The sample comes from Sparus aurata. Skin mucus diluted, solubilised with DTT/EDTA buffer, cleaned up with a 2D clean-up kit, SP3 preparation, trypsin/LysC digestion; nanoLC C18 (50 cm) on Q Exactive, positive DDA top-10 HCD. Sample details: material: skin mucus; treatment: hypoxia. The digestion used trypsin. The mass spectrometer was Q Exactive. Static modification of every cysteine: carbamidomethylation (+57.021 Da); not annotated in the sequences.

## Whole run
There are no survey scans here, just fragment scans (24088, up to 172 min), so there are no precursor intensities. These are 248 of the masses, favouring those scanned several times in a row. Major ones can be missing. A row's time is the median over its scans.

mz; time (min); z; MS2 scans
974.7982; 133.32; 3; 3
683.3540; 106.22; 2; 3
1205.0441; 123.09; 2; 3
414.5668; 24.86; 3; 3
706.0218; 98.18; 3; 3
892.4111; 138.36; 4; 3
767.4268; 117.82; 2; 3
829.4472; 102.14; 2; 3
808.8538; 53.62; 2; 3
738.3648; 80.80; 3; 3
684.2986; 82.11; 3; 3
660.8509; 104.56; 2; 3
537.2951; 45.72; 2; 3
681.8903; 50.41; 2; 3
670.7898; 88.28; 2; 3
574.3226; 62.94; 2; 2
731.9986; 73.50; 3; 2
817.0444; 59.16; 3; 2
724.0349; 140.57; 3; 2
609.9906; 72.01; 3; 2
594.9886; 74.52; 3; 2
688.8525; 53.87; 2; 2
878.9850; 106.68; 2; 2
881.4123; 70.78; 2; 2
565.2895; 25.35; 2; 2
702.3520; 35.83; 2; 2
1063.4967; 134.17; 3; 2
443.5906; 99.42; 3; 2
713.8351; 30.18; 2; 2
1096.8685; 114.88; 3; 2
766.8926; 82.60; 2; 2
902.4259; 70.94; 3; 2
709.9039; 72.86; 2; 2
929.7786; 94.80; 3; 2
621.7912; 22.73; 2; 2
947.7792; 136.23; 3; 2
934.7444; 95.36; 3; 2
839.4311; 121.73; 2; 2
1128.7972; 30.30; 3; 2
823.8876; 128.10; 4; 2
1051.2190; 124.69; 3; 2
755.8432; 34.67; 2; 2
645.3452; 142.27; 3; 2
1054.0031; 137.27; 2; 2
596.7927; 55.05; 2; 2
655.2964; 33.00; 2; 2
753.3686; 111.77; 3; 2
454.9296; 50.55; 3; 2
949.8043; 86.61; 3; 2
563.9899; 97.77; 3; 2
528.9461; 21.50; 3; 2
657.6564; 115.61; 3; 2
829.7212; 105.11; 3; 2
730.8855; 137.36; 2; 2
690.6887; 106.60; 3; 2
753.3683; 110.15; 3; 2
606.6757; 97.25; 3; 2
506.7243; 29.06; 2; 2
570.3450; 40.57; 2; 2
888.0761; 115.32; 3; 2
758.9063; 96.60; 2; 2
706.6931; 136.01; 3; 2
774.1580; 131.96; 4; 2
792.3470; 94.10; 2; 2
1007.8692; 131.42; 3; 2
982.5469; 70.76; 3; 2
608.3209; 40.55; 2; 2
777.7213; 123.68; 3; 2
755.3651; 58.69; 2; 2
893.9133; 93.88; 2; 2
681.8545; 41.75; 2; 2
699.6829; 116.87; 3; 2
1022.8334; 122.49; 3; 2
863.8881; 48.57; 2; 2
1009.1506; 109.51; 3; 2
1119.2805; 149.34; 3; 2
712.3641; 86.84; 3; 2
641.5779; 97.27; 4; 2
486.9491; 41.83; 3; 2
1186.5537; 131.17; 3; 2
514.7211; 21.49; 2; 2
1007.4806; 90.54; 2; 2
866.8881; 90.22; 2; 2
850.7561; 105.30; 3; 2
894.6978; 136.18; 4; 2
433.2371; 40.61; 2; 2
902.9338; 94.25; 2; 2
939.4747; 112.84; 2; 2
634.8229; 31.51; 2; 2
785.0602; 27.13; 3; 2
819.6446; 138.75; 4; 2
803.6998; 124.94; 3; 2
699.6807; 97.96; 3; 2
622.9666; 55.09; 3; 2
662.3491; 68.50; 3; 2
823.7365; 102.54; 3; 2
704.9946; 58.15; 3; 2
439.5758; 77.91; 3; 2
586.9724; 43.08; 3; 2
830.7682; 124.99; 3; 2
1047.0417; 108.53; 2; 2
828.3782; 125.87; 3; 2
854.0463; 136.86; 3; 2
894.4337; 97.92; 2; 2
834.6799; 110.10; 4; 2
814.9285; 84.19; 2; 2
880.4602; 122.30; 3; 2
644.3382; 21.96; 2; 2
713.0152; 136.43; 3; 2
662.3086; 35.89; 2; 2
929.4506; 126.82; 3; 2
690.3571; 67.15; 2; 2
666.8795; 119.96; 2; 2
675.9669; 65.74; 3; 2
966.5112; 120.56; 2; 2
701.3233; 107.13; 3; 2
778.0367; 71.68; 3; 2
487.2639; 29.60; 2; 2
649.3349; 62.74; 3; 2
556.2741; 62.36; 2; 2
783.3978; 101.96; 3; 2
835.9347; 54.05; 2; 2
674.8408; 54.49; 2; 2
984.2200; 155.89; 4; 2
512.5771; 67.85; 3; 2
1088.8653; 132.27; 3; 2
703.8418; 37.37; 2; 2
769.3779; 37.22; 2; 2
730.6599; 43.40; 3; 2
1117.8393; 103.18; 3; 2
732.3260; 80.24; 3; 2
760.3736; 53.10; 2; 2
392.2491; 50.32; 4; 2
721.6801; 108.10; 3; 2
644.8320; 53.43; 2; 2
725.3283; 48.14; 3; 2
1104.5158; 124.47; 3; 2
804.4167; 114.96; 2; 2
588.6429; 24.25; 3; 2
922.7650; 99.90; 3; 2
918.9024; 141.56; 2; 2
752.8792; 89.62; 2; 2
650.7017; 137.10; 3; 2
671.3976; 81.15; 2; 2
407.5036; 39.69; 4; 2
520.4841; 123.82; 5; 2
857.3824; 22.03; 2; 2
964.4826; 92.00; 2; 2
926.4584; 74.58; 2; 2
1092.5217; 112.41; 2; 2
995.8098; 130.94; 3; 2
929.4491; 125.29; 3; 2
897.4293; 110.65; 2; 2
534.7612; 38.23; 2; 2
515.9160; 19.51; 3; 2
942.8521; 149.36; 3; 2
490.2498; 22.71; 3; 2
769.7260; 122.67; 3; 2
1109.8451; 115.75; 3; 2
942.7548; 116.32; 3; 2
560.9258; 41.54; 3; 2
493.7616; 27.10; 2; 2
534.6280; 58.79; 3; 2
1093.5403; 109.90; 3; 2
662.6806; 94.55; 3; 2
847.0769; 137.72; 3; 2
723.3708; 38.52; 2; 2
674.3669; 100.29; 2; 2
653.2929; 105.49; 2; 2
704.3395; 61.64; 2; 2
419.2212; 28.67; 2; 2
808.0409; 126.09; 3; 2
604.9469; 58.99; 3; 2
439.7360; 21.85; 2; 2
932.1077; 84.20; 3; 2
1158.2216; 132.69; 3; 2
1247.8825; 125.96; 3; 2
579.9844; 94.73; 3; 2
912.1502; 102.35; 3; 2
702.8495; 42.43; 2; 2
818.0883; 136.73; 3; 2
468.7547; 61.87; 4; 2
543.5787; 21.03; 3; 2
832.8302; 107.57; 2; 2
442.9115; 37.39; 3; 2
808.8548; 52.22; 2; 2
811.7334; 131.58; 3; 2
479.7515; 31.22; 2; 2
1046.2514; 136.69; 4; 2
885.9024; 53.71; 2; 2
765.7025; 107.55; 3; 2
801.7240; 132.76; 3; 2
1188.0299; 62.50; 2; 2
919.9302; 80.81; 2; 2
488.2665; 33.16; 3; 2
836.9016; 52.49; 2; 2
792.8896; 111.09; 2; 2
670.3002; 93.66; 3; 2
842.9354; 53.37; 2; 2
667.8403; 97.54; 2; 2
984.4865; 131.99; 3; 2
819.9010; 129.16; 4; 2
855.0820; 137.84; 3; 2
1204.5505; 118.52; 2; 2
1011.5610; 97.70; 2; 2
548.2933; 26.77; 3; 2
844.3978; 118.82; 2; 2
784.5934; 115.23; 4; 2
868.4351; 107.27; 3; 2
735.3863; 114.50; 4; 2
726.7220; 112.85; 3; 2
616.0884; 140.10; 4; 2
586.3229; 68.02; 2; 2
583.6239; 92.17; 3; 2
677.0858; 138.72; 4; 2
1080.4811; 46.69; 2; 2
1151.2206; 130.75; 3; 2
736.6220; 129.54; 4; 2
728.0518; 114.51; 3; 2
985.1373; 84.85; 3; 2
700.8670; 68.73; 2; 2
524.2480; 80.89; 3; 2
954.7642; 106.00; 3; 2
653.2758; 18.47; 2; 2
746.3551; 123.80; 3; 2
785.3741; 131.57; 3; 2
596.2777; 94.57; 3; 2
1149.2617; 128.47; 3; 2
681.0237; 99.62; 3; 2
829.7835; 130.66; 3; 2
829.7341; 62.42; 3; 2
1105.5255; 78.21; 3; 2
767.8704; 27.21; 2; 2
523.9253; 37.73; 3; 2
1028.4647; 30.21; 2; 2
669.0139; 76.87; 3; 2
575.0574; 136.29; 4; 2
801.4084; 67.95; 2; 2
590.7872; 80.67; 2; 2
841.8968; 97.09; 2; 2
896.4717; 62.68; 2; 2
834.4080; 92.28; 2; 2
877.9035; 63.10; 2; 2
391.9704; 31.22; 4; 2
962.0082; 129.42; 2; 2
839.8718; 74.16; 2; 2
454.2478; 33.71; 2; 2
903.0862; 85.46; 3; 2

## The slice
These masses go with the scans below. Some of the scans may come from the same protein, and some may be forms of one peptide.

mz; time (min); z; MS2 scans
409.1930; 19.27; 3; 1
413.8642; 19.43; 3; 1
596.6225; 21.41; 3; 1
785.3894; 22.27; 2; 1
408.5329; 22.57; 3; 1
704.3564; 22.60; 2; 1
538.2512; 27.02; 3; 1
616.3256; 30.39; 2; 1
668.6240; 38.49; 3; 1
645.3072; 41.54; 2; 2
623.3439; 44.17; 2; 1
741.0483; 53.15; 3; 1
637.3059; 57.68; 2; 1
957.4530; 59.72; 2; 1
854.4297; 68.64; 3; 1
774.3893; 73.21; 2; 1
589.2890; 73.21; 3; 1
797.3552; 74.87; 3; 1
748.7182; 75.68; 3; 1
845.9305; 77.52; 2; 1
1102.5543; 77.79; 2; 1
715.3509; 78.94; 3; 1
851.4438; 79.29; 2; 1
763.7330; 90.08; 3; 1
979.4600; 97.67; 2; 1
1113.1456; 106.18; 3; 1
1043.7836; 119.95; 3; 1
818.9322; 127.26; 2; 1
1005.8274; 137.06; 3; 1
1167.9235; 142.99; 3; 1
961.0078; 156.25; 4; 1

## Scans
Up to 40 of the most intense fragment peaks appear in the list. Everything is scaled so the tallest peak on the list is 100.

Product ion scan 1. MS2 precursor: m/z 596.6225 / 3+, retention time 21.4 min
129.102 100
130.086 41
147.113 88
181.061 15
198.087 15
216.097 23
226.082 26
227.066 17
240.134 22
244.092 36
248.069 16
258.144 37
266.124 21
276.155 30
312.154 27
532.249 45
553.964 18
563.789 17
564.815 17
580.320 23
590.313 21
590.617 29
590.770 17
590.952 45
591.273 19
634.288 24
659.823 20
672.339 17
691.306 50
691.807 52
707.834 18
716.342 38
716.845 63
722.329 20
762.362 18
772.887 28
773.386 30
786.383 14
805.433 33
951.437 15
Possible sequences: {"QDINQARAEGDSNIEK": "good, 90%"}
From: Keratin, type II cytoskeletal 8 (LOC115577207, A0A671WU88) (or a close relative)
Explained peaks:
129.102 100 y1-H2O+
130.086 41 y1-NH3+
147.113 88 y1+
181.061 15 ?
198.087 15 ?
216.097 23 a2+
226.082 26 b2-H2O+
227.066 17 b2-NH3+
240.134 22 ?
244.092 36 b2+
248.069 16 ?
258.144 37 y2-H2O+
266.124 21 ?
276.155 30 y2+
312.154 27 ?
532.249 45 ?
553.964 18 ?
563.789 17 ?
564.815 17 ?
580.320 23 ?
590.313 21 y5+
590.617 29 parent-H2O+++
590.770 17 b11-H2O++
590.952 45 parent-NH3+++
591.273 19 b11-H2O++ M+1
634.288 24 b12-H2O++
659.823 20 ?
672.339 17 ?
691.306 50 b13-H2O++
691.807 52 b13-H2O++ M+1
707.834 18 y13-NH3++
716.342 38 y13++
716.845 63 y13++ M+1
722.329 20 ?
762.362 18 y7+
772.887 28 y14++
773.386 30 y14++ M+1
786.383 14 ?
805.433 33 ?
951.437 15 ?

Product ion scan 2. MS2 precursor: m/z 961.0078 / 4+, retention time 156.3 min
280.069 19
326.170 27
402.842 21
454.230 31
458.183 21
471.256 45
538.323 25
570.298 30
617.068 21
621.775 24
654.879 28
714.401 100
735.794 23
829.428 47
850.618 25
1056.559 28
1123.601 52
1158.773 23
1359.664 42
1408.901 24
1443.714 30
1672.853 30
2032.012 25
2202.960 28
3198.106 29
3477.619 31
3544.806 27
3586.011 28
Possible sequences: {"SLGNVIDPLDVITGISLEGLYAQLTDSNLDPIEVEK": "tentative, 60%"}
From: Valine--tRNA ligase (VARS1, A0A671YKS2), if the peptide is right
Explained peaks:
280.069 19 ?
326.170 27 int IDP
402.842 21 ?
454.230 31 b5-NH3+
458.183 21 ?
471.256 45 b5+
538.323 25 int PLDVI
570.298 30 ?
617.068 21 ?
621.775 24 ?
654.879 28 ?
714.401 100 y6+
735.794 23 ?
829.428 47 y7+
850.618 25 ?
1056.559 28 y9+
1123.601 52 b11+
1158.773 23 ?
1359.664 42 y12+
1408.901 24 ?
1443.714 30 ?
1672.853 30 ?
2032.012 25 ?
2202.960 28 ?
3198.106 29 ?
3477.619 31 ?
3544.806 27 ?
3586.011 28 ?

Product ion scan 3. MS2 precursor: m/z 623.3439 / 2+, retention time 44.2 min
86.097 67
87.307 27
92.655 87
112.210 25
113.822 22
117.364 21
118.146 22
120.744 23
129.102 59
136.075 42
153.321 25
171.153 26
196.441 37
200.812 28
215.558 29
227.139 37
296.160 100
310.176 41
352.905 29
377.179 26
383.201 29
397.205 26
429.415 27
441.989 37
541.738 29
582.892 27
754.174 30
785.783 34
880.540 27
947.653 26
Possible sequences: {"KKFSTGSLSYK": "tentative, 60%"}
From: Inositol hexakisphosphate and diphosphoinositol-pentakisphosphate kinase (PPIP5K1, A0A671WKA3), if the peptide is right
Explained peaks:
86.097 67 L/I immonium
87.307 27 ?
92.655 87 ?
112.210 25 ?
113.822 22 ?
117.364 21 ?
118.146 22 ?
120.744 23 ?
129.102 59 y1-H2O+
136.075 42 Y immonium
153.321 25 ?
171.153 26 ?
196.441 37 ?
200.812 28 ?
215.558 29 ?
227.139 37 ?
296.160 100 ?
310.176 41 y2+
352.905 29 ?
377.179 26 ?
383.201 29 ?
397.205 26 y3+
429.415 27 ?
441.989 37 ?
541.738 29 ?
582.892 27 ?
754.174 30 ?
785.783 34 ?
880.540 27 ?
947.653 26 ?

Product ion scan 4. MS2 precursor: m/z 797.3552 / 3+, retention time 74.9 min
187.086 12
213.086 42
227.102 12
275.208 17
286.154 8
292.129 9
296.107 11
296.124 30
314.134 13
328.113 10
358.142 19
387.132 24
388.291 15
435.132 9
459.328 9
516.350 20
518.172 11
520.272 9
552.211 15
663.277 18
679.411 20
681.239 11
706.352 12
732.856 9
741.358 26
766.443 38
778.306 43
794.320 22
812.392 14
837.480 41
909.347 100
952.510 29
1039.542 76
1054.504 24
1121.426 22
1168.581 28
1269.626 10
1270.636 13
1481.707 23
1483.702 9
Possible sequences: {"MPECYLDPDTESDASYGALKK": "fair, 75%"}
Explained peaks:
187.086 12 ?
213.086 42 int DP
227.102 12 int PE
275.208 17 y2+
286.154 8 ?
292.129 9 int YGA
296.107 11 ?
296.124 30 int PDT-H2O
314.134 13 int PDT
328.113 10 int DPD
358.142 19 b3+
387.132 24 int PEC
388.291 15 y3+
435.132 9 ?
459.328 9 y4+
516.350 20 y5+
518.172 11 b4+
520.272 9 y10++
552.211 15 int CYLD
663.277 18 int PECYL
679.411 20 y6+
681.239 11 b5+
706.352 12 ?
732.856 9 ?
741.358 26 y14++
766.443 38 y7+
778.306 43 int PECYLD
794.320 22 b6+
812.392 14 ?
837.480 41 y8+
909.347 100 b7+
952.510 29 y9+
1039.542 76 y10+
1054.504 24 ?
1121.426 22 b9+
1168.581 28 y11+
1269.626 10 y12+
1270.636 13 y12+ M+1
1481.707 23 y14+
1483.702 9 ?

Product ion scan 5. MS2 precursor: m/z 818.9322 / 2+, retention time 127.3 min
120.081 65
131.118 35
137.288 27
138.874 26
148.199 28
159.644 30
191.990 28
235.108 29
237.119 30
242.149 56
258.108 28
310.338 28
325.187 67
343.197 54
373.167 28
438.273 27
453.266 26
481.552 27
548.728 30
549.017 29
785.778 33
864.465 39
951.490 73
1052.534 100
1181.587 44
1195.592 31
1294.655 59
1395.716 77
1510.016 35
Possible sequences: {"IQTLETSVENFLSR": "good, 90%"}
From: TBC1 domain family member 4 (TBC1D4, A0A671USU1)
Explained peaks:
120.081 65 F immonium
131.118 35 ?
137.288 27 ?
138.874 26 ?
148.199 28 ?
159.644 30 ?
191.990 28 ?
235.108 29 ?
237.119 30 ?
242.149 56 b2+
258.108 28 ?
310.338 28 ?
325.187 67 b3-H2O+
343.197 54 b3+
373.167 28 ?
438.273 27 b4-H2O+
453.266 26 ?
481.552 27 ?
548.728 30 ?
549.017 29 ?
785.778 33 ?
864.465 39 y7+
951.490 73 y8+
1052.534 100 y9+
1181.587 44 y10+
1195.592 31 ?
1294.655 59 y11+
1395.716 77 y12+
1510.016 35 ?

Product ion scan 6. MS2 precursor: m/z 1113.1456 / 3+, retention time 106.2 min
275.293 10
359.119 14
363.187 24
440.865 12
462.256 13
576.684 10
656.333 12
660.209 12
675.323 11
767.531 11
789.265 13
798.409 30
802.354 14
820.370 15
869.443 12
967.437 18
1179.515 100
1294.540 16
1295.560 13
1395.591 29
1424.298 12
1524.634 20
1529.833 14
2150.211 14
Possible sequences: {"AAAGQSVNVAVNDEADDWETDPDFENDVSEK": "good, 90%"}
From: Cortactin (CTTN, A0A671XRS5)
Explained peaks:
275.293 10 ?
359.119 14 int NDE
363.187 24 y3+
440.865 12 ?
462.256 13 y4+
576.684 10 ?
656.333 12 ?
660.209 12 ?
675.323 11 ?
767.531 11 ?
789.265 13 ?
798.409 30 b9+
802.354 14 y7-H2O+
820.370 15 y7+
869.443 12 b10+
967.437 18 y8+
1179.515 100 y10+
1294.540 16 y11+
1295.560 13 ?
1395.591 29 y12+
1424.298 12 ?
1524.634 20 y13+
1529.833 14 ?
2150.211 14 ?

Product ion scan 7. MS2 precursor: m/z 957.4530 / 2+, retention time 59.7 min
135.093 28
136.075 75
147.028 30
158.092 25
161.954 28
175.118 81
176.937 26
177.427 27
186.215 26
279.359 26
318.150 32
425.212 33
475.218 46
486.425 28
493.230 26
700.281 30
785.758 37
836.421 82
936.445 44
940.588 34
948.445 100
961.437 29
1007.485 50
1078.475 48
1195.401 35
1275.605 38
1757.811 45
Possible sequences: {"[+42.0106]-SYTVEERGNPNSLSYR": "good, 90%"}
From: inorganic diphosphatase (PPA1, A0A671XX14)
Explained peaks:
135.093 28 ?
136.075 75 Y immonium
147.028 30 ?
158.092 25 y1-NH3+
161.954 28 ?
175.118 81 y1+
176.937 26 ?
177.427 27 ?
186.215 26 ?
279.359 26 ?
318.150 32 ?
425.212 33 y3+
475.218 46 b4-H2O+
486.425 28 ?
493.230 26 b4+
700.281 30 ?
785.758 37 ?
836.421 82 y7+
936.445 44 ?
940.588 34 ?
948.445 100 parent-H2O++
961.437 29 ?
1007.485 50 y9+
1078.475 48 b9+
1195.401 35 ?
1275.605 38 y11-NH3+
1757.811 45 ?

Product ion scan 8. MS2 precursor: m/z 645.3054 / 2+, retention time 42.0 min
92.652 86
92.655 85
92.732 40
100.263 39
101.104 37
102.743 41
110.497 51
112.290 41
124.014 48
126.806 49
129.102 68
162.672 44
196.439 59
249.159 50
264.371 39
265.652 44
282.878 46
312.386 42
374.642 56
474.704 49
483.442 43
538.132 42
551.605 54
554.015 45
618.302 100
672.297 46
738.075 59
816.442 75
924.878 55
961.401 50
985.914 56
Possible sequences: {"DNPM[+15.9949]VVPVCSR": "tentative, 60%"}
From: Valine--tRNA ligase (VARS1, A0A671YKS2), if the peptide is right
Explained peaks:
92.652 86 ?
92.655 85 ?
92.732 40 ?
100.263 39 ?
101.104 37 ?
102.743 41 ?
110.497 51 ?
112.290 41 ?
124.014 48 ?
126.806 49 ?
129.102 68 ?
162.672 44 ?
196.439 59 ?
249.159 50 ?
264.371 39 ?
265.652 44 ?
282.878 46 ?
312.386 42 ?
374.642 56 ?
474.704 49 ?
483.442 43 ?
538.132 42 ?
551.605 54 ?
554.015 45 ?
618.302 100 y5+
672.297 46 b6+
738.075 59 ?
816.442 75 y7+
924.878 55 ?
961.401 50 ?
985.914 56 ?

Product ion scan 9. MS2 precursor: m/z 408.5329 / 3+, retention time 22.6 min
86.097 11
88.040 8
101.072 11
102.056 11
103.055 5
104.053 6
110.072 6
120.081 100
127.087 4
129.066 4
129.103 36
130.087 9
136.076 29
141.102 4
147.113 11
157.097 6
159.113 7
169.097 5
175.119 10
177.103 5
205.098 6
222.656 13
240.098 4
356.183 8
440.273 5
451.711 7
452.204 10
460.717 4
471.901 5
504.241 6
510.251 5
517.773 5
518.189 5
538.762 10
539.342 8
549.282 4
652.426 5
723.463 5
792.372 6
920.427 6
Possible sequences: {"FGVQQDRMDK": "firm, 99%"}
From: Cortactin (CTTN, A0A671XRS5)
Explained peaks:
86.097 11 ?
88.040 8 D immonium
101.072 11 Q immonium
102.056 11 ?
103.055 5 ?
104.053 6 M immonium
110.072 6 ?
120.081 100 F immonium
127.087 4 ?
129.066 4 ?
129.103 36 y1-H2O+
130.087 9 y1-NH3+
136.076 29 ?
141.102 4 ?
147.113 11 y1+
157.097 6 int GV
159.113 7 ?
169.097 5 ?
175.119 10 ?
177.103 5 a2+
205.098 6 b2+
222.656 13 ?
240.098 4 ?
356.183 8 ?
440.273 5 ?
451.711 7 y7-H2O++
452.204 10 y7-NH3++
460.717 4 y7++
471.901 5 ?
504.241 6 ?
510.251 5 y8++
517.773 5 ?
518.189 5 ?
538.762 10 y9++
539.342 8 ?
549.282 4 y4+
652.426 5 ?
723.463 5 ?
792.372 6 y6+
920.427 6 y7+
Probably mixed in: QEYDESGPAIVHRK (4+, m/z 407.96): 440.273 -> y3+, 539.342 -> y4+, 652.426 -> y5+, 723.463 -> y6+

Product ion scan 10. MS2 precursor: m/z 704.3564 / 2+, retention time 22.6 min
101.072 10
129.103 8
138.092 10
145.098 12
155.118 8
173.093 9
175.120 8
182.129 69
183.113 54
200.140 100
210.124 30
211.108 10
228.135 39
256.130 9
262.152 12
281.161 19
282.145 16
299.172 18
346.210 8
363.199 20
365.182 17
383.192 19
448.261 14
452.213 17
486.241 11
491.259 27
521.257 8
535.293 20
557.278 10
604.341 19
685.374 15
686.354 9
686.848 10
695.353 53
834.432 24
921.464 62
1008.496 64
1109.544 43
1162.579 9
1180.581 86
Possible sequences: {"QVATSSETLQTSR": "firm, 99%"}
From: Keratin 97 (LOC115578798, A0A671TRP5) (or a close relative)
Explained peaks:
101.072 10 a1+
129.103 8 ?
138.092 10 ?
145.098 12 int AT-CO
155.118 8 ?
173.093 9 int AT
175.120 8 y1+
182.129 69 ?
183.113 54 ?
200.140 100 a2+
210.124 30 b2-H2O+
211.108 10 b2-NH3+
228.135 39 b2+
256.130 9 ?
262.152 12 y2+
281.161 19 b3-H2O+
282.145 16 b3-NH3+
299.172 18 b3+
346.210 8 ?
363.199 20 y3+
365.182 17 ?
383.192 19 b4-NH3+
448.261 14 ?
452.213 17 ?
486.241 11 ?
491.259 27 y4+
521.257 8 ?
535.293 20 ?
557.278 10 ?
604.341 19 y5+
685.374 15 ?
686.354 9 ?
686.848 10 ?
695.353 53 parent-H2O++
834.432 24 y7+
921.464 62 y8+
1008.496 64 y9+
1109.544 43 y10+
1162.579 9 y11-H2O+
1180.581 86 y11+

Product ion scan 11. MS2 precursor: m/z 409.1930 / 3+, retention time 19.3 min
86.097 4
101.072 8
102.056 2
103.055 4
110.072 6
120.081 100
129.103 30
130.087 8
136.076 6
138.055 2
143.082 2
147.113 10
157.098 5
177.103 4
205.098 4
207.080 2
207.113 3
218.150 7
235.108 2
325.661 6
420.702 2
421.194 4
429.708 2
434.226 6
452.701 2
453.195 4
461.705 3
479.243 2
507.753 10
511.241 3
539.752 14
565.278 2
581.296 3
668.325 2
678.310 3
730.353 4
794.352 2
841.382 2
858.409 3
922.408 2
Possible sequences: {"FGVQNDRM[+15.9949]DK": "firm, 99%"}
From: Cortactin (CTTN, A0A671XRS5)
Explained peaks:
86.097 4 ?
101.072 8 Q immonium
102.056 2 ?
103.055 4 ?
110.072 6 ?
120.081 100 F immonium
129.103 30 y1-H2O+
130.087 8 y1-NH3+
136.076 6 ?
138.055 2 ?
143.082 2 ?
147.113 10 y1+
157.098 5 int GV
177.103 4 a2+
205.098 4 b2+
207.080 2 ?
207.113 3 ?
218.150 7 ?
235.108 2 ?
325.661 6 ?
420.702 2 ?
421.194 4 ?
429.708 2 y7-CH4SO++
434.226 6 ?
452.701 2 y7-H2O++
453.195 4 y7-NH3++
461.705 3 y7++
479.243 2 y8-CH4SO++
507.753 10 y9-CH4SO++
511.241 3 y8++
539.752 14 y9++
565.278 2 y4+
581.296 3 ?
668.325 2 ?
678.310 3 ?
730.353 4 y6-CH4SO+
794.352 2 y6+
841.382 2 ?
858.409 3 y7-CH4SO+
922.408 2 y7+

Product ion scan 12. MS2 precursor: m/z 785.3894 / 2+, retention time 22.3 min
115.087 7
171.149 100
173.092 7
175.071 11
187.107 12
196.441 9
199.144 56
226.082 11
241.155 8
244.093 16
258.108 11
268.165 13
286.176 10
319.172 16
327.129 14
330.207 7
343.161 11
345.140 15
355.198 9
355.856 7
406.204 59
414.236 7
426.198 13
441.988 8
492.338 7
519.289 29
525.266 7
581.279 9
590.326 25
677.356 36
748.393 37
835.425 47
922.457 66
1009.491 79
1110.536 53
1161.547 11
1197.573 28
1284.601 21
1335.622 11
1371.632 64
Possible sequences: {"VVSSSTSSSASAISGRS": "firm, 99%"}
From: Keratin, type I cytoskeletal 13-like (LOC115575999, A0A671WDD1) (or a close relative)
Explained peaks:
115.087 7 ?
171.149 100 a2+
173.092 7 ?
175.071 11 int SS
187.107 12 int VS
196.441 9 ?
199.144 56 b2+
226.082 11 ?
241.155 8 ?
244.093 16 ?
258.108 11 ?
268.165 13 b3-H2O+
286.176 10 b3+
319.172 16 y3+
327.129 14 ?
330.207 7 ?
343.161 11 ?
345.140 15 ?
355.198 9 b4-H2O+
355.856 7 ?
406.204 59 y4+
414.236 7 ?
426.198 13 ?
441.988 8 ?
492.338 7 ?
519.289 29 y5+
525.266 7 ?
581.279 9 ?
590.326 25 y6+
677.356 36 y7+
748.393 37 y8+
835.425 47 y9+
922.457 66 y10+
1009.491 79 y11+
1110.536 53 y12+
1161.547 11 ?
1197.573 28 y13+
1284.601 21 y14+
1335.622 11 ?
1371.632 64 y15+

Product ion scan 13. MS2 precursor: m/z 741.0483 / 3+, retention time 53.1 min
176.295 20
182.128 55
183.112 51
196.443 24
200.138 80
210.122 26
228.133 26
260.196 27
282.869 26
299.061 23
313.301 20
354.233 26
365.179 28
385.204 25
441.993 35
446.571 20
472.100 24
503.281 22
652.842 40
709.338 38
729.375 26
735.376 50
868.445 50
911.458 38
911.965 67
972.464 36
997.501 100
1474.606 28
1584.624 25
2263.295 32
Possible sequences: {"QVATSSETLQTSRSEINELK": "good, 90%"}
From: Keratin 97 (LOC115578798, A0A671TRP5) (or a close relative)
Explained peaks:
176.295 20 ?
182.128 55 ?
183.112 51 ?
196.443 24 ?
200.138 80 a2+
210.122 26 b2-H2O+
228.133 26 b2+
260.196 27 y2+
282.869 26 ?
299.061 23 ?
313.301 20 ?
354.233 26 ?
365.179 28 ?
385.204 25 ?
441.993 35 ?
446.571 20 ?
472.100 24 ?
503.281 22 y4+
652.842 40 y11++
709.338 38 ?
729.375 26 ?
735.376 50 parent-NH3+++
868.445 50 ?
911.458 38 y16++
911.965 67 y16++ M+1
972.464 36 b18-H2O++
997.501 100 y18++
1474.606 28 ?
1584.624 25 ?
2263.295 32 ?

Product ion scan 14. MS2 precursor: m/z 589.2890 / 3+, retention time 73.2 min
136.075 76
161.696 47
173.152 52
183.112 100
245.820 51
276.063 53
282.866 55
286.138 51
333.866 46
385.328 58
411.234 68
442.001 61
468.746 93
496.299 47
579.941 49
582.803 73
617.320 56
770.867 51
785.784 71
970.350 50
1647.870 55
Possible sequences: {"QVDCVLDDYVVRER": "tentative, 60%"}
From: Cystatin kininogen-type domain-containing protein (kng1, A0A671TP38), if the peptide is right
Explained peaks:
136.075 76 Y immonium
161.696 47 ?
173.152 52 ?
183.112 100 ?
245.820 51 ?
276.063 53 ?
282.866 55 ?
286.138 51 ?
333.866 46 ?
385.328 58 ?
411.234 68 y6++
442.001 61 ?
468.746 93 y7++
496.299 47 ?
579.941 49 ?
582.803 73 y9++
617.320 56 ?
770.867 51 ?
785.784 71 ?
970.350 50 ?
1647.870 55 ?

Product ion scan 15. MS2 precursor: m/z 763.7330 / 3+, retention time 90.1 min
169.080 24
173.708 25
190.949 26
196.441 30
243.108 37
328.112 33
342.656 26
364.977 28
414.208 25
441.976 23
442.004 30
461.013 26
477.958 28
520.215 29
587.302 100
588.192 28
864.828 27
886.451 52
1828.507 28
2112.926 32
Possible sequences: {"NQLIAHNGSIQNIEGIPDDLK": "tentative, 60%"}
From: Ribonucleoside-diphosphate reductase (RRM1, A0A671VWQ9), if the peptide is right
Explained peaks:
169.080 24 ?
173.708 25 ?
190.949 26 ?
196.441 30 ?
243.108 37 b2+
328.112 33 int PDD
342.656 26 ?
364.977 28 ?
414.208 25 ?
441.976 23 ?
442.004 30 ?
461.013 26 ?
477.958 28 ?
520.215 29 ?
587.302 100 y5+
588.192 28 ?
864.828 27 ?
886.451 52 y8+
1828.507 28 ?
2112.926 32 ?

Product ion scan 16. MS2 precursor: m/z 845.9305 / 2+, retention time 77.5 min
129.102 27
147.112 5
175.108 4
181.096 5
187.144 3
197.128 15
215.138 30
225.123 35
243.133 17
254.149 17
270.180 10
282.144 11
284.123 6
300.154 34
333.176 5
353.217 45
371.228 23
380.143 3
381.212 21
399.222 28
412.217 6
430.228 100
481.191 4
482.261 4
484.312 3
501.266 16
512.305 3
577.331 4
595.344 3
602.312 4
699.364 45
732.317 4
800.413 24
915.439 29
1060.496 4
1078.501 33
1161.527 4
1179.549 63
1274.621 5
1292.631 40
Possible sequences: {"ELGVITYDTPTAPGEK": "firm, 99%"}
From: Valine--tRNA ligase (VARS1, A0A671YKS2)
Explained peaks:
129.102 27 y1-H2O+
147.112 5 y1+
175.108 4 ?
181.096 5 ?
187.144 3 ?
197.128 15 ?
215.138 30 a2+
225.123 35 b2-H2O+
243.133 17 b2+
254.149 17 ?
270.180 10 int LGV
282.144 11 b3-H2O+
284.123 6 int PGE
300.154 34 b3+
333.176 5 y3+
353.217 45 ?
371.228 23 a4+
380.143 3 int TYD
381.212 21 b4-H2O+
399.222 28 b4+
412.217 6 y4-H2O+
430.228 100 y4+
481.191 4 int TYDT
482.261 4 ?
484.312 3 a5+
501.266 16 y5+
512.305 3 b5+
577.331 4 ?
595.344 3 b6-H2O+
602.312 4 y6+
699.364 45 y7+
732.317 4 ?
800.413 24 y8+
915.439 29 y9+
1060.496 4 y10-H2O+
1078.501 33 y10+
1161.527 4 ?
1179.549 63 y11+
1274.621 5 y12-H2O+
1292.631 40 y12+

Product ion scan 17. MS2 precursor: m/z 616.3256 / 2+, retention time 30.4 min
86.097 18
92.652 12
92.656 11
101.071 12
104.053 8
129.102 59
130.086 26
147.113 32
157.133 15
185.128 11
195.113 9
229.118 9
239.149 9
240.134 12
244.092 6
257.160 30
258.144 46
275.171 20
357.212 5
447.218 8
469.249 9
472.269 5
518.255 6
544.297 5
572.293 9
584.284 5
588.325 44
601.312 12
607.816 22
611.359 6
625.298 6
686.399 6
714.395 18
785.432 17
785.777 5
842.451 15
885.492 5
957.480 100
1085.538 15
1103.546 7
Possible sequences: {"ALMREIAGDQK": "firm, 99%"}
From: SH3 domain-binding glutamic acid-rich-like protein 3 (zgc:153284, A0A671VR41)
Explained peaks:
86.097 18 L/I immonium
92.652 12 ?
92.656 11 ?
101.071 12 Q immonium
104.053 8 M immonium
129.102 59 y1-H2O+
130.086 26 y1-NH3+
147.113 32 y1+
157.133 15 a2+
185.128 11 b2+
195.113 9 ?
229.118 9 ?
239.149 9 ?
240.134 12 ?
244.092 6 int DQ
257.160 30 y2-H2O+
258.144 46 y2-NH3+
275.171 20 y2+
357.212 5 ?
447.218 8 y4+
469.249 9 ?
472.269 5 b4+
518.255 6 y5+
544.297 5 ?
572.293 9 y10-NH3++
584.284 5 b5-NH3+
588.325 44 ?
601.312 12 b5+
607.816 22 parent-NH3++
611.359 6 ?
625.298 6 ?
686.399 6 a6+
714.395 18 b6+
785.432 17 b7+
785.777 5 ?
842.451 15 b8+
885.492 5 ?
957.480 100 b9+
1085.538 15 b10+
1103.546 7 ?

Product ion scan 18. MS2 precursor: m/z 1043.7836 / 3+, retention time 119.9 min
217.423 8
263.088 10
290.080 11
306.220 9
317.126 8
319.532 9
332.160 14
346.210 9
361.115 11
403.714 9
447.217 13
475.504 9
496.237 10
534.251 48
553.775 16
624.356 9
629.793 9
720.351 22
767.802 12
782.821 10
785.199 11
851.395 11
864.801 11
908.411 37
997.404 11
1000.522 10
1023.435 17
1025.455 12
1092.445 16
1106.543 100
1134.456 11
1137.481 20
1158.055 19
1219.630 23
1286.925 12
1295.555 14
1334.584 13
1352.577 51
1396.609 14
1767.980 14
Possible sequences: {"VSYASDGLDGMAGSFYGVGGTNN[+0.9840]GMSVSGNEK": "good, 90%"}
From: Keratin 97 (LOC115578798, A0A671TRP5) (or a close relative)
Explained peaks:
217.423 8 ?
263.088 10 ?
290.080 11 ?
306.220 9 ?
317.126 8 int GMAG
319.532 9 ?
332.160 14 b3-H2O+
346.210 9 ?
361.115 11 ?
403.714 9 ?
447.217 13 y4+
475.504 9 ?
496.237 10 ?
534.251 48 y5+
553.775 16 ?
624.356 9 ?
629.793 9 ?
720.351 22 y7+
767.802 12 ?
782.821 10 ?
785.199 11 ?
851.395 11 y8+
864.801 11 ?
908.411 37 b9+
997.404 11 ?
1000.522 10 ?
1023.435 17 y10+
1025.455 12 ?
1092.445 16 ?
1106.543 100 ?
1134.456 11 ?
1137.481 20 y11+
1158.055 19 ?
1219.630 23 ?
1286.925 12 ?
1295.555 14 y13+
1334.584 13 y14-H2O+
1352.577 51 y14+
1396.609 14 ?
1767.980 14 ?

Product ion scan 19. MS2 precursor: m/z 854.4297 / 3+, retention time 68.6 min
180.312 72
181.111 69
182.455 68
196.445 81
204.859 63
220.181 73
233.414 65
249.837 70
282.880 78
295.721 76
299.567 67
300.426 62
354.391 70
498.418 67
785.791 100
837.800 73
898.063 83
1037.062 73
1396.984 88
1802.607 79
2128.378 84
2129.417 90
Possible sequences: no reliable match

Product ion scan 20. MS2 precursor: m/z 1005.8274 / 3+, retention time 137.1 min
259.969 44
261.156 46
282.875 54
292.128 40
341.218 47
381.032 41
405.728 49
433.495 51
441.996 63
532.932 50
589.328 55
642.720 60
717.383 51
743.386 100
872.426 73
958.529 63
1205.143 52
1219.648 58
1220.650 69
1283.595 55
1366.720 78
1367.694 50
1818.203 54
Possible sequences: {"AARDVMVEANTQEYAFNFLQQSLQNK": "good, 90%"}
From: Myosin tail domain-containing protein (LOC115593208, A0A671VLB5)
Explained peaks:
259.969 44 ?
261.156 46 y2+
282.875 54 ?
292.128 40 ?
341.218 47 ?
381.032 41 ?
405.728 49 ?
433.495 51 ?
441.996 63 ?
532.932 50 ?
589.328 55 y5+
642.720 60 ?
717.383 51 y6+
743.386 100 b7+
872.426 73 b8+
958.529 63 y8+
1205.143 52 ?
1219.648 58 y10+
1220.650 69 y10+ M+1
1283.595 55 ?
1366.720 78 y11+
1367.694 50 ?
1818.203 54 ?

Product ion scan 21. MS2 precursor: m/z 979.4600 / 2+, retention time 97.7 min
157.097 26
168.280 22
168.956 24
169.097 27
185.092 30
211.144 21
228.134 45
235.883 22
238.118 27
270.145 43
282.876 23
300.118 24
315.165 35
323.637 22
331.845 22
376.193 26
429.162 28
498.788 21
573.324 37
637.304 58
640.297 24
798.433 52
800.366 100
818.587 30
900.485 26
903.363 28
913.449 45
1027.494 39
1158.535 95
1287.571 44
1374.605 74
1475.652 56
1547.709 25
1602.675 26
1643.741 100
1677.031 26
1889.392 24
Possible sequences: {"GGLSPATSEMNLYNFNSR": "firm, 99%"}
From: Myosin tail domain-containing protein (LOC115593208, A0A671VLB5)
Explained peaks:
157.097 26 int SP-CO
168.280 22 ?
168.956 24 ?
169.097 27 int PA
185.092 30 int SP
211.144 21 ?
228.134 45 b3+
235.883 22 ?
238.118 27 ?
270.145 43 int PAT
282.876 23 ?
300.118 24 ?
315.165 35 b4+
323.637 22 ?
331.845 22 ?
376.193 26 y3+
429.162 28 ?
498.788 21 ?
573.324 37 ?
637.304 58 y5+
640.297 24 ?
798.433 52 ?
800.366 100 b9+
818.587 30 ?
900.485 26 ?
903.363 28 ?
913.449 45 y7+
1027.494 39 y8+
1158.535 95 b12+
1287.571 44 y10+
1374.605 74 y11+
1475.652 56 y12+
1547.709 25 ?
1602.675 26 ?
1643.741 100 y14+
1677.031 26 ?
1889.392 24 ?

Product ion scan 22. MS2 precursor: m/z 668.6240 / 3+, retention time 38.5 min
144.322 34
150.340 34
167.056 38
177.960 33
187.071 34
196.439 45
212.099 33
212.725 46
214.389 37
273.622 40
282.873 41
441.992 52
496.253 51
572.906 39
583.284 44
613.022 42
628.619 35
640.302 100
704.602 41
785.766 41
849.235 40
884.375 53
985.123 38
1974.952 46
Possible sequences: {"VQRFTEDDEDEGSFSSR": "good, 90%"}
From: ADP-ribosylation factor GTPase-activating protein 3 (ARFGAP3, A0A671VU95)
Explained peaks:
144.322 34 ?
150.340 34 ?
167.056 38 ?
177.960 33 ?
187.071 34 ?
196.439 45 ?
212.099 33 ?
212.725 46 ?
214.389 37 ?
273.622 40 ?
282.873 41 ?
441.992 52 ?
496.253 51 y4+
572.906 39 ?
583.284 44 y5+
613.022 42 ?
628.619 35 ?
640.302 100 y6+
704.602 41 ?
785.766 41 ?
849.235 40 ?
884.375 53 y8+
985.123 38 ?
1974.952 46 ?

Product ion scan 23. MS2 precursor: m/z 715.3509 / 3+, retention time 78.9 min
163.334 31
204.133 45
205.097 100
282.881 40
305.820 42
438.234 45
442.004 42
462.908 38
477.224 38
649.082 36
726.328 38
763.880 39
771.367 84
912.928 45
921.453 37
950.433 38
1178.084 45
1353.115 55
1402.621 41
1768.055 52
Possible sequences: {"FGVQADRVDQSAVGFEYAGK": "good, 90%"}
From: Cortactin (CTTN, A0A671XRS5)
Explained peaks:
163.334 31 ?
204.133 45 y2+
205.097 100 b2+
282.881 40 ?
305.820 42 ?
438.234 45 y4+
442.004 42 ?
462.908 38 ?
477.224 38 ?
649.082 36 ?
726.328 38 ?
763.880 39 y14++
771.367 84 y7+
912.928 45 ?
921.453 37 ?
950.433 38 ?
1178.084 45 ?
1353.115 55 ?
1402.621 41 ?
1768.055 52 ?

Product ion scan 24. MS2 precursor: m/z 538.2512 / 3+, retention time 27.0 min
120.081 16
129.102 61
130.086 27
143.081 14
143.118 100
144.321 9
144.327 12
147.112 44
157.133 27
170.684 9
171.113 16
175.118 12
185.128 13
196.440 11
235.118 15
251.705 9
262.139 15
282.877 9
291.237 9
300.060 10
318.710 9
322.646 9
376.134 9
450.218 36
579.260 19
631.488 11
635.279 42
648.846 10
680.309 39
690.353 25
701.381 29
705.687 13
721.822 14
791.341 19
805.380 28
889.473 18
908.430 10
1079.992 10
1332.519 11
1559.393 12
Possible sequences: {"GLSRFEDQTETSDK": "firm, 99%"}
From: ADP-ribosylation factor GTPase-activating protein 3 (ARFGAP3, A0A671VU95)
Explained peaks:
120.081 16 F immonium
129.102 61 y1-H2O+
130.086 27 y1-NH3+
143.081 14 ?
143.118 100 a2+
144.321 9 ?
144.327 12 ?
147.112 44 y1+
157.133 27 ?
170.684 9 ?
171.113 16 b2+
175.118 12 ?
185.128 13 ?
196.440 11 ?
235.118 15 ?
251.705 9 ?
262.139 15 y2+
282.877 9 ?
291.237 9 ?
300.060 10 ?
318.710 9 ?
322.646 9 ?
376.134 9 ?
450.218 36 y4+
579.260 19 y5+
631.488 11 ?
635.279 42 ?
648.846 10 ?
680.309 39 y6+
690.353 25 b6+
701.381 29 ?
705.687 13 ?
721.822 14 y12++
791.341 19 y7-NH3+
805.380 28 b7+
889.473 18 ?
908.430 10 ?
1079.992 10 ?
1332.519 11 ?
1559.393 12 ?

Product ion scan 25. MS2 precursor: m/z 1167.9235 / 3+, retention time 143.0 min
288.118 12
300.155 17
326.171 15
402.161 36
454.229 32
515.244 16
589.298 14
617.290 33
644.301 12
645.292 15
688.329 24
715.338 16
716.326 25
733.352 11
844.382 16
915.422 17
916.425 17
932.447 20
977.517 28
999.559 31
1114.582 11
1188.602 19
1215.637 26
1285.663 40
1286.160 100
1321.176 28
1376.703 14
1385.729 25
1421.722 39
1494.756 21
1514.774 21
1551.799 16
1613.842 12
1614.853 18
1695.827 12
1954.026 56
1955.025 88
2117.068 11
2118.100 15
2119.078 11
Possible sequences: {"NTGELFAQAPVEQYPGSVVEAVTDSSRYFVIK": "good, 90%"}
From: NECAP endocytosis associated 2 (NECAP2, A0A671THZ0)
Explained peaks:
288.118 12 int TGE
300.155 17 int GEL
326.171 15 int PVE
402.161 36 b4+
454.229 32 int PVEQ
515.244 16 b5+
589.298 14 ?
617.290 33 int PVEQY
644.301 12 b6-H2O+
645.292 15 b6-NH3+
688.329 24 ?
715.338 16 b7-H2O+
716.326 25 b7-NH3+
733.352 11 b7+
844.382 16 b8-NH3+
915.422 17 b9-NH3+
916.425 17 b9-NH3+ M+1
932.447 20 b9+
977.517 28 y18++
999.559 31 y8+
1114.582 11 y9+
1188.602 19 ?
1215.637 26 y10+
1285.663 40 y23++
1286.160 100 y23++ M+1
1321.176 28 y24++
1376.703 14 y25-NH3++
1385.729 25 y12+
1421.722 39 ?
1494.756 21 ?
1514.774 21 y13+
1551.799 16 ?
1613.842 12 y14+
1614.853 18 y14+ M+1
1695.827 12 ?
1954.026 56 y18+
1955.025 88 y18+ M+1
2117.068 11 y19+
2118.100 15 ?
2119.078 11 ?

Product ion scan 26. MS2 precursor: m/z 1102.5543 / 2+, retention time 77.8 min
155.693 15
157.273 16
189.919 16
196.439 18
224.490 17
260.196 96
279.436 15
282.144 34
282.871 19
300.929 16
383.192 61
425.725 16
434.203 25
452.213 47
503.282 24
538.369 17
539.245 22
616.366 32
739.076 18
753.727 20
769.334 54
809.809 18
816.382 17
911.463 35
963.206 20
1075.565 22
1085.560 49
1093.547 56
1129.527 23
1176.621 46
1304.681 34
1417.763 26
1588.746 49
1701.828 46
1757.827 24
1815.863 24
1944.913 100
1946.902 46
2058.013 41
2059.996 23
Relative to scan 13, the neutral mass is about 17.03 Da lighter. Recurring here: that scan's y2+, y4+ and y16++.
Possible sequences: {"[-17.0265]-QVATSSETLQTSRSEINELK": "firm, 99%"}
From: Keratin 97 (LOC115578798, A0A671TRP5) (or a close relative)
Explained peaks:
155.693 15 ?
157.273 16 ?
189.919 16 ?
196.439 18 ?
224.490 17 ?
260.196 96 y2+
279.436 15 ?
282.144 34 b3+
282.871 19 ?
300.929 16 ?
383.192 61 b4+
425.725 16 ?
434.203 25 ?
452.213 47 b5-H2O+
503.282 24 y4+
538.369 17 ?
539.245 22 b6-H2O+
616.366 32 y5+
739.076 18 ?
753.727 20 ?
769.334 54 b8-H2O+
809.809 18 ?
816.382 17 ?
911.463 35 y16++
963.206 20 ?
1075.565 22 y9+
1085.560 49 ?
1093.547 56 parent-H2O++
1129.527 23 b11+
1176.621 46 y10+
1304.681 34 y11+
1417.763 26 y12+
1588.746 49 b15+
1701.828 46 b16+
1757.827 24 ?
1815.863 24 b17+
1944.913 100 b18+
1946.902 46 ?
2058.013 41 b19+
2059.996 23 ?

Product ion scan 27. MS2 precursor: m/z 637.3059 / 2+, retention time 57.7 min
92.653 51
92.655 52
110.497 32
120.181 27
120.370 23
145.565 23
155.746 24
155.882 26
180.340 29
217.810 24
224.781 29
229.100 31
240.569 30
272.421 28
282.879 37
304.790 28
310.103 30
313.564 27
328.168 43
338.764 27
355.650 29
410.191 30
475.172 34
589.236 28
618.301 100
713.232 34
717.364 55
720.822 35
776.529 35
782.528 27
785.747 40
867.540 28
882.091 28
Possible sequences: {"DNPMVVPVCSR": "tentative, 60%"}
From: Valine--tRNA ligase (VARS1, A0A671YKS2), if the peptide is right
Explained peaks:
92.653 51 ?
92.655 52 ?
110.497 32 ?
120.181 27 ?
120.370 23 ?
145.565 23 ?
155.746 24 ?
155.882 26 ?
180.340 29 ?
217.810 24 ?
224.781 29 ?
229.100 31 ?
240.569 30 ?
272.421 28 ?
282.879 37 ?
304.790 28 ?
310.103 30 b3-NH3+
313.564 27 ?
328.168 43 ?
338.764 27 ?
355.650 29 ?
410.191 30 ?
475.172 34 ?
589.236 28 ?
618.301 100 y5+
713.232 34 ?
717.364 55 y6+
720.822 35 ?
776.529 35 ?
782.528 27 ?
785.747 40 ?
867.540 28 ?
882.091 28 ?

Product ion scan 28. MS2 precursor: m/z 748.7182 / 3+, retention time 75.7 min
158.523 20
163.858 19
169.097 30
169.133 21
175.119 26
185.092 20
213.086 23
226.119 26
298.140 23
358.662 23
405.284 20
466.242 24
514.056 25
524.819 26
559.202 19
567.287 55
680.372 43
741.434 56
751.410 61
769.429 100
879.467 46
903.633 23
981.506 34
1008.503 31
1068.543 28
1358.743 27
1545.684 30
Possible sequences: {"SQGNRLIPDSPAEQALTYQR": "firm, 99%"}
From: Glutathione S-transferase rho (LOC115578778, A0A671U4W1)
Explained peaks:
158.523 20 ?
163.858 19 ?
169.097 30 int PA
169.133 21 ?
175.119 26 y1+
185.092 20 int SP
213.086 23 int PD
226.119 26 ?
298.140 23 int PAE
358.662 23 ?
405.284 20 ?
466.242 24 y3+
514.056 25 ?
524.819 26 ?
559.202 19 ?
567.287 55 y4+
680.372 43 y5+
741.434 56 a7+
751.410 61 y6+
769.429 100 b7+
879.467 46 y7+
903.633 23 ?
981.506 34 b9+
1008.503 31 y8+
1068.543 28 b10+
1358.743 27 ?
1545.684 30 ?

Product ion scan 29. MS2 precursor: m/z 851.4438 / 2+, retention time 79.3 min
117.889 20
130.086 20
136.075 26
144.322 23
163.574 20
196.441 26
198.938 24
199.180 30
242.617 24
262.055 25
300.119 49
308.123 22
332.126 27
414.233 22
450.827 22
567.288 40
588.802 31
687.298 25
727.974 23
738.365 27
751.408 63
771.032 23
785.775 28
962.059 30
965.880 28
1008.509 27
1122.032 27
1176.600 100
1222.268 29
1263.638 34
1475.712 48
Compared with scan 28, the neutral mass is about 542.26 Da lighter. Recurring here: scan 28's y4+, y6+ and y8+.
Possible sequences: {"LIPDSPAEQALTYQR": "good, 90%"}
From: Glutathione S-transferase rho (LOC115578778, A0A671U4W1)
Explained peaks:
117.889 20 ?
130.086 20 ?
136.075 26 Y immonium
144.322 23 ?
163.574 20 ?
196.441 26 ?
198.938 24 ?
199.180 30 a2+
242.617 24 ?
262.055 25 ?
300.119 49 int PDS
308.123 22 ?
332.126 27 ?
414.233 22 int QALT
450.827 22 ?
567.288 40 y4+
588.802 31 y10++
687.298 25 ?
727.974 23 ?
738.365 27 y13++
751.408 63 y6+
771.032 23 ?
785.775 28 ?
962.059 30 ?
965.880 28 ?
1008.509 27 y8+
1122.032 27 ?
1176.600 100 y10+
1222.268 29 ?
1263.638 34 y11+
1475.712 48 y13+

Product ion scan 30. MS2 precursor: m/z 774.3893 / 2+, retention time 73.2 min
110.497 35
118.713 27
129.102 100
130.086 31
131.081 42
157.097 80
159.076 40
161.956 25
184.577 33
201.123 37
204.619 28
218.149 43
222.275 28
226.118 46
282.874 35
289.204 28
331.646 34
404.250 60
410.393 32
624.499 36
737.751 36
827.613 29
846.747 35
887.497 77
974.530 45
Possible sequences: {"GVSAGSDSPSWISVAK": "good, 90%"}
From: Probable serine/threonine-protein kinase kinX (zgc:66433, A0A671Y4C1)
Explained peaks:
110.497 35 ?
118.713 27 ?
129.102 100 a2+
130.086 31 y1-NH3+
131.081 42 int SA-CO
157.097 80 b2+
159.076 40 int SA
161.956 25 ?
184.577 33 ?
201.123 37 y2-NH3+
204.619 28 ?
218.149 43 y2+
222.275 28 ?
226.118 46 b3-H2O+
282.874 35 ?
289.204 28 ?
331.646 34 ?
404.250 60 y4+
410.393 32 ?
624.499 36 ?
737.751 36 ?
827.613 29 ?
846.747 35 ?
887.497 77 y8+
974.530 45 y9+

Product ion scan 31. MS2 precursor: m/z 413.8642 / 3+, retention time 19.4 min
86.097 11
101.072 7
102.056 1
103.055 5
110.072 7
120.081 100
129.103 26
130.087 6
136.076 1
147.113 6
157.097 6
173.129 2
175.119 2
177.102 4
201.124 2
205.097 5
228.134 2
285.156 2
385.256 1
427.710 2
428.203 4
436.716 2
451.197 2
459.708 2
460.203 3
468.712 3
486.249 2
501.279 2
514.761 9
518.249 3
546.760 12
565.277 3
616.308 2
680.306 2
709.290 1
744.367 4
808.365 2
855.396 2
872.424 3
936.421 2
Against scan 9, this peptide measures about 15.99 Da heavier. Shared peaks include scan 9's b2+ and y1+. Shifted by that mass, divided by the ion's charge: scan 9's y4+ to 565.277, y6+ to 808.365, y7+ to 936.421, y7++ to 468.712, y8++ to 518.249.
Possible sequences: {"FGVQQDRM[+15.9949]DK": "firm, 99%"}
From: Cortactin (CTTN, A0A671XRS5)
Explained peaks:
86.097 11 ?
101.072 7 Q immonium
102.056 1 ?
103.055 5 ?
110.072 7 ?
120.081 100 F immonium
129.103 26 y1-H2O+
130.087 6 y1-NH3+
136.076 1 ?
147.113 6 y1+
157.097 6 int GV
173.129 2 ?
175.119 2 ?
177.102 4 a2+
201.124 2 ?
205.097 5 b2+
228.134 2 int VQ
285.156 2 int GVQ
385.256 1 ?
427.710 2 ?
428.203 4 ?
436.716 2 y7-CH4SO++
451.197 2 ?
459.708 2 y7-H2O++
460.203 3 y7-NH3++
468.712 3 y7++
486.249 2 y8-CH4SO++
501.279 2 y4-CH4SO+
514.761 9 y9-CH4SO++
518.249 3 y8++
546.760 12 y9++
565.277 3 y4+
616.308 2 y5-CH4SO+
680.306 2 y5+
709.290 1 ?
744.367 4 y6-CH4SO+
808.365 2 y6+
855.396 2 ?
872.424 3 y7-CH4SO+
936.421 2 y7+

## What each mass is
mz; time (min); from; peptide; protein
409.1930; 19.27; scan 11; FGVQNDRM[+15.9949]DK; CTTN
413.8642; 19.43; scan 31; FGVQQDRM[+15.9949]DK; CTTN
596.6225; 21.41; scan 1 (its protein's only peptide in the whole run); QDINQARAEGDSNIEK; Keratin, type II cytoskeletal 8 (A0A671WU88) (or a close relative) (rests on one peptide)
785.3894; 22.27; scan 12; VVSSSTSSSASAISGRS; Keratin, type I cytoskeletal 13-like (A0A671WDD1) (or a close relative)
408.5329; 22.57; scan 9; FGVQQDRMDK; CTTN
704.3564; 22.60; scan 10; QVATSSETLQTSR; Keratin 97 (A0A671TRP5) (or a close relative)
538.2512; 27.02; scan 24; GLSRFEDQTETSDK; ARFGAP3
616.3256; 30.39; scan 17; ALMREIAGDQK; SH3 domain-binding glutamic acid-rich-like protein 3 (A0A671VR41)
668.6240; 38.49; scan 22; VQRFTEDDEDEGSFSSR; ARFGAP3
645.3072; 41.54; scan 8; DNPM[+15.9949]VVPVCSR (uncertain); VARS1, if the peptide is right
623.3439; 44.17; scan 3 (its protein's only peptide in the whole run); KKFSTGSLSYK (uncertain); PPIP5K1, if the peptide is right (rests on one peptide)
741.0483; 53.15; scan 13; QVATSSETLQTSRSEINELK; Keratin 97 (A0A671TRP5) (or a close relative)
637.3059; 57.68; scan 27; DNPMVVPVCSR (uncertain); VARS1, if the peptide is right
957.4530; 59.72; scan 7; [+42.0106]-SYTVEERGNPNSLSYR; PPA1
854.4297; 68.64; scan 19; not assigned; -
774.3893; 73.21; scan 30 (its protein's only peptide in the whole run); GVSAGSDSPSWISVAK; Probable serine/threonine-protein kinase kinX (A0A671Y4C1) (rests on one peptide)
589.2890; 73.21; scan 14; QVDCVLDDYVVRER (uncertain); kng1, if the peptide is right
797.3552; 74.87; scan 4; MPECYLDPDTESDASYGALKK (uncertain); -
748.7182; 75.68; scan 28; SQGNRLIPDSPAEQALTYQR; Glutathione S-transferase rho (A0A671U4W1)
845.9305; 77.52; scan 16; ELGVITYDTPTAPGEK; VARS1
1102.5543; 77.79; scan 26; [-17.0265]-QVATSSETLQTSRSEINELK; Keratin 97 (A0A671TRP5) (or a close relative)
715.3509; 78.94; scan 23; FGVQADRVDQSAVGFEYAGK; CTTN
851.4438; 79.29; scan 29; LIPDSPAEQALTYQR; Glutathione S-transferase rho (A0A671U4W1)
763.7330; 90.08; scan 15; NQLIAHNGSIQNIEGIPDDLK (uncertain); RRM1, if the peptide is right
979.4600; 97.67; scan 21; GGLSPATSEMNLYNFNSR; Myosin tail domain-containing protein (A0A671VLB5)
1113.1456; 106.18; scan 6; AAAGQSVNVAVNDEADDWETDPDFENDVSEK; CTTN
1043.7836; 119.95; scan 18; VSYASDGLDGMAGSFYGVGGTNN[+0.9840]GMSVSGNEK; Keratin 97 (A0A671TRP5) (or a close relative)
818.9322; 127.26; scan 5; IQTLETSVENFLSR; TBC1D4
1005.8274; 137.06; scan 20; AARDVMVEANTQEYAFNFLQQSLQNK; Myosin tail domain-containing protein (A0A671VLB5)
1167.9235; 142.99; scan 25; NTGELFAQAPVEQYPGSVVEAVTDSSRYFVIK; NECAP2
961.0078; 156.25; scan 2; SLGNVIDPLDVITGISLEGLYAQLTDSNLDPIEVEK (uncertain); VARS1, if the peptide is right

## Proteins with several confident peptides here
- Scans 6, 9, 11, 23 and 31: 4 peptides of Cortactin (CTTN, A0A671XRS5). These scans cover residues 16-46, 99-108, 136-155 and 321-330 of its 528 residues.
- Scans 10, 13, 18 and 26: 3 peptides of Keratin 97 (LOC115578798, A0A671TRP5). These scans cover residues 38-69 and 269-288 of its 430 residues.
- Scans 20 and 21: 2 peptides of Myosin tail domain-containing protein (LOC115593208, A0A671VLB5). These scans cover residues 512-529 and 672-697 of its 1095 residues.
- Scans 22 and 24: 2 peptides of ADP-ribosylation factor GTPase-activating protein 3 (ARFGAP3, A0A671VU95). These scans cover residues 346-376 of its 528 residues.
- Scans 28 and 29: 2 peptides of Glutathione S-transferase rho (LOC115578778, A0A671U4W1). These scans cover residues 83-102 of its 226 residues.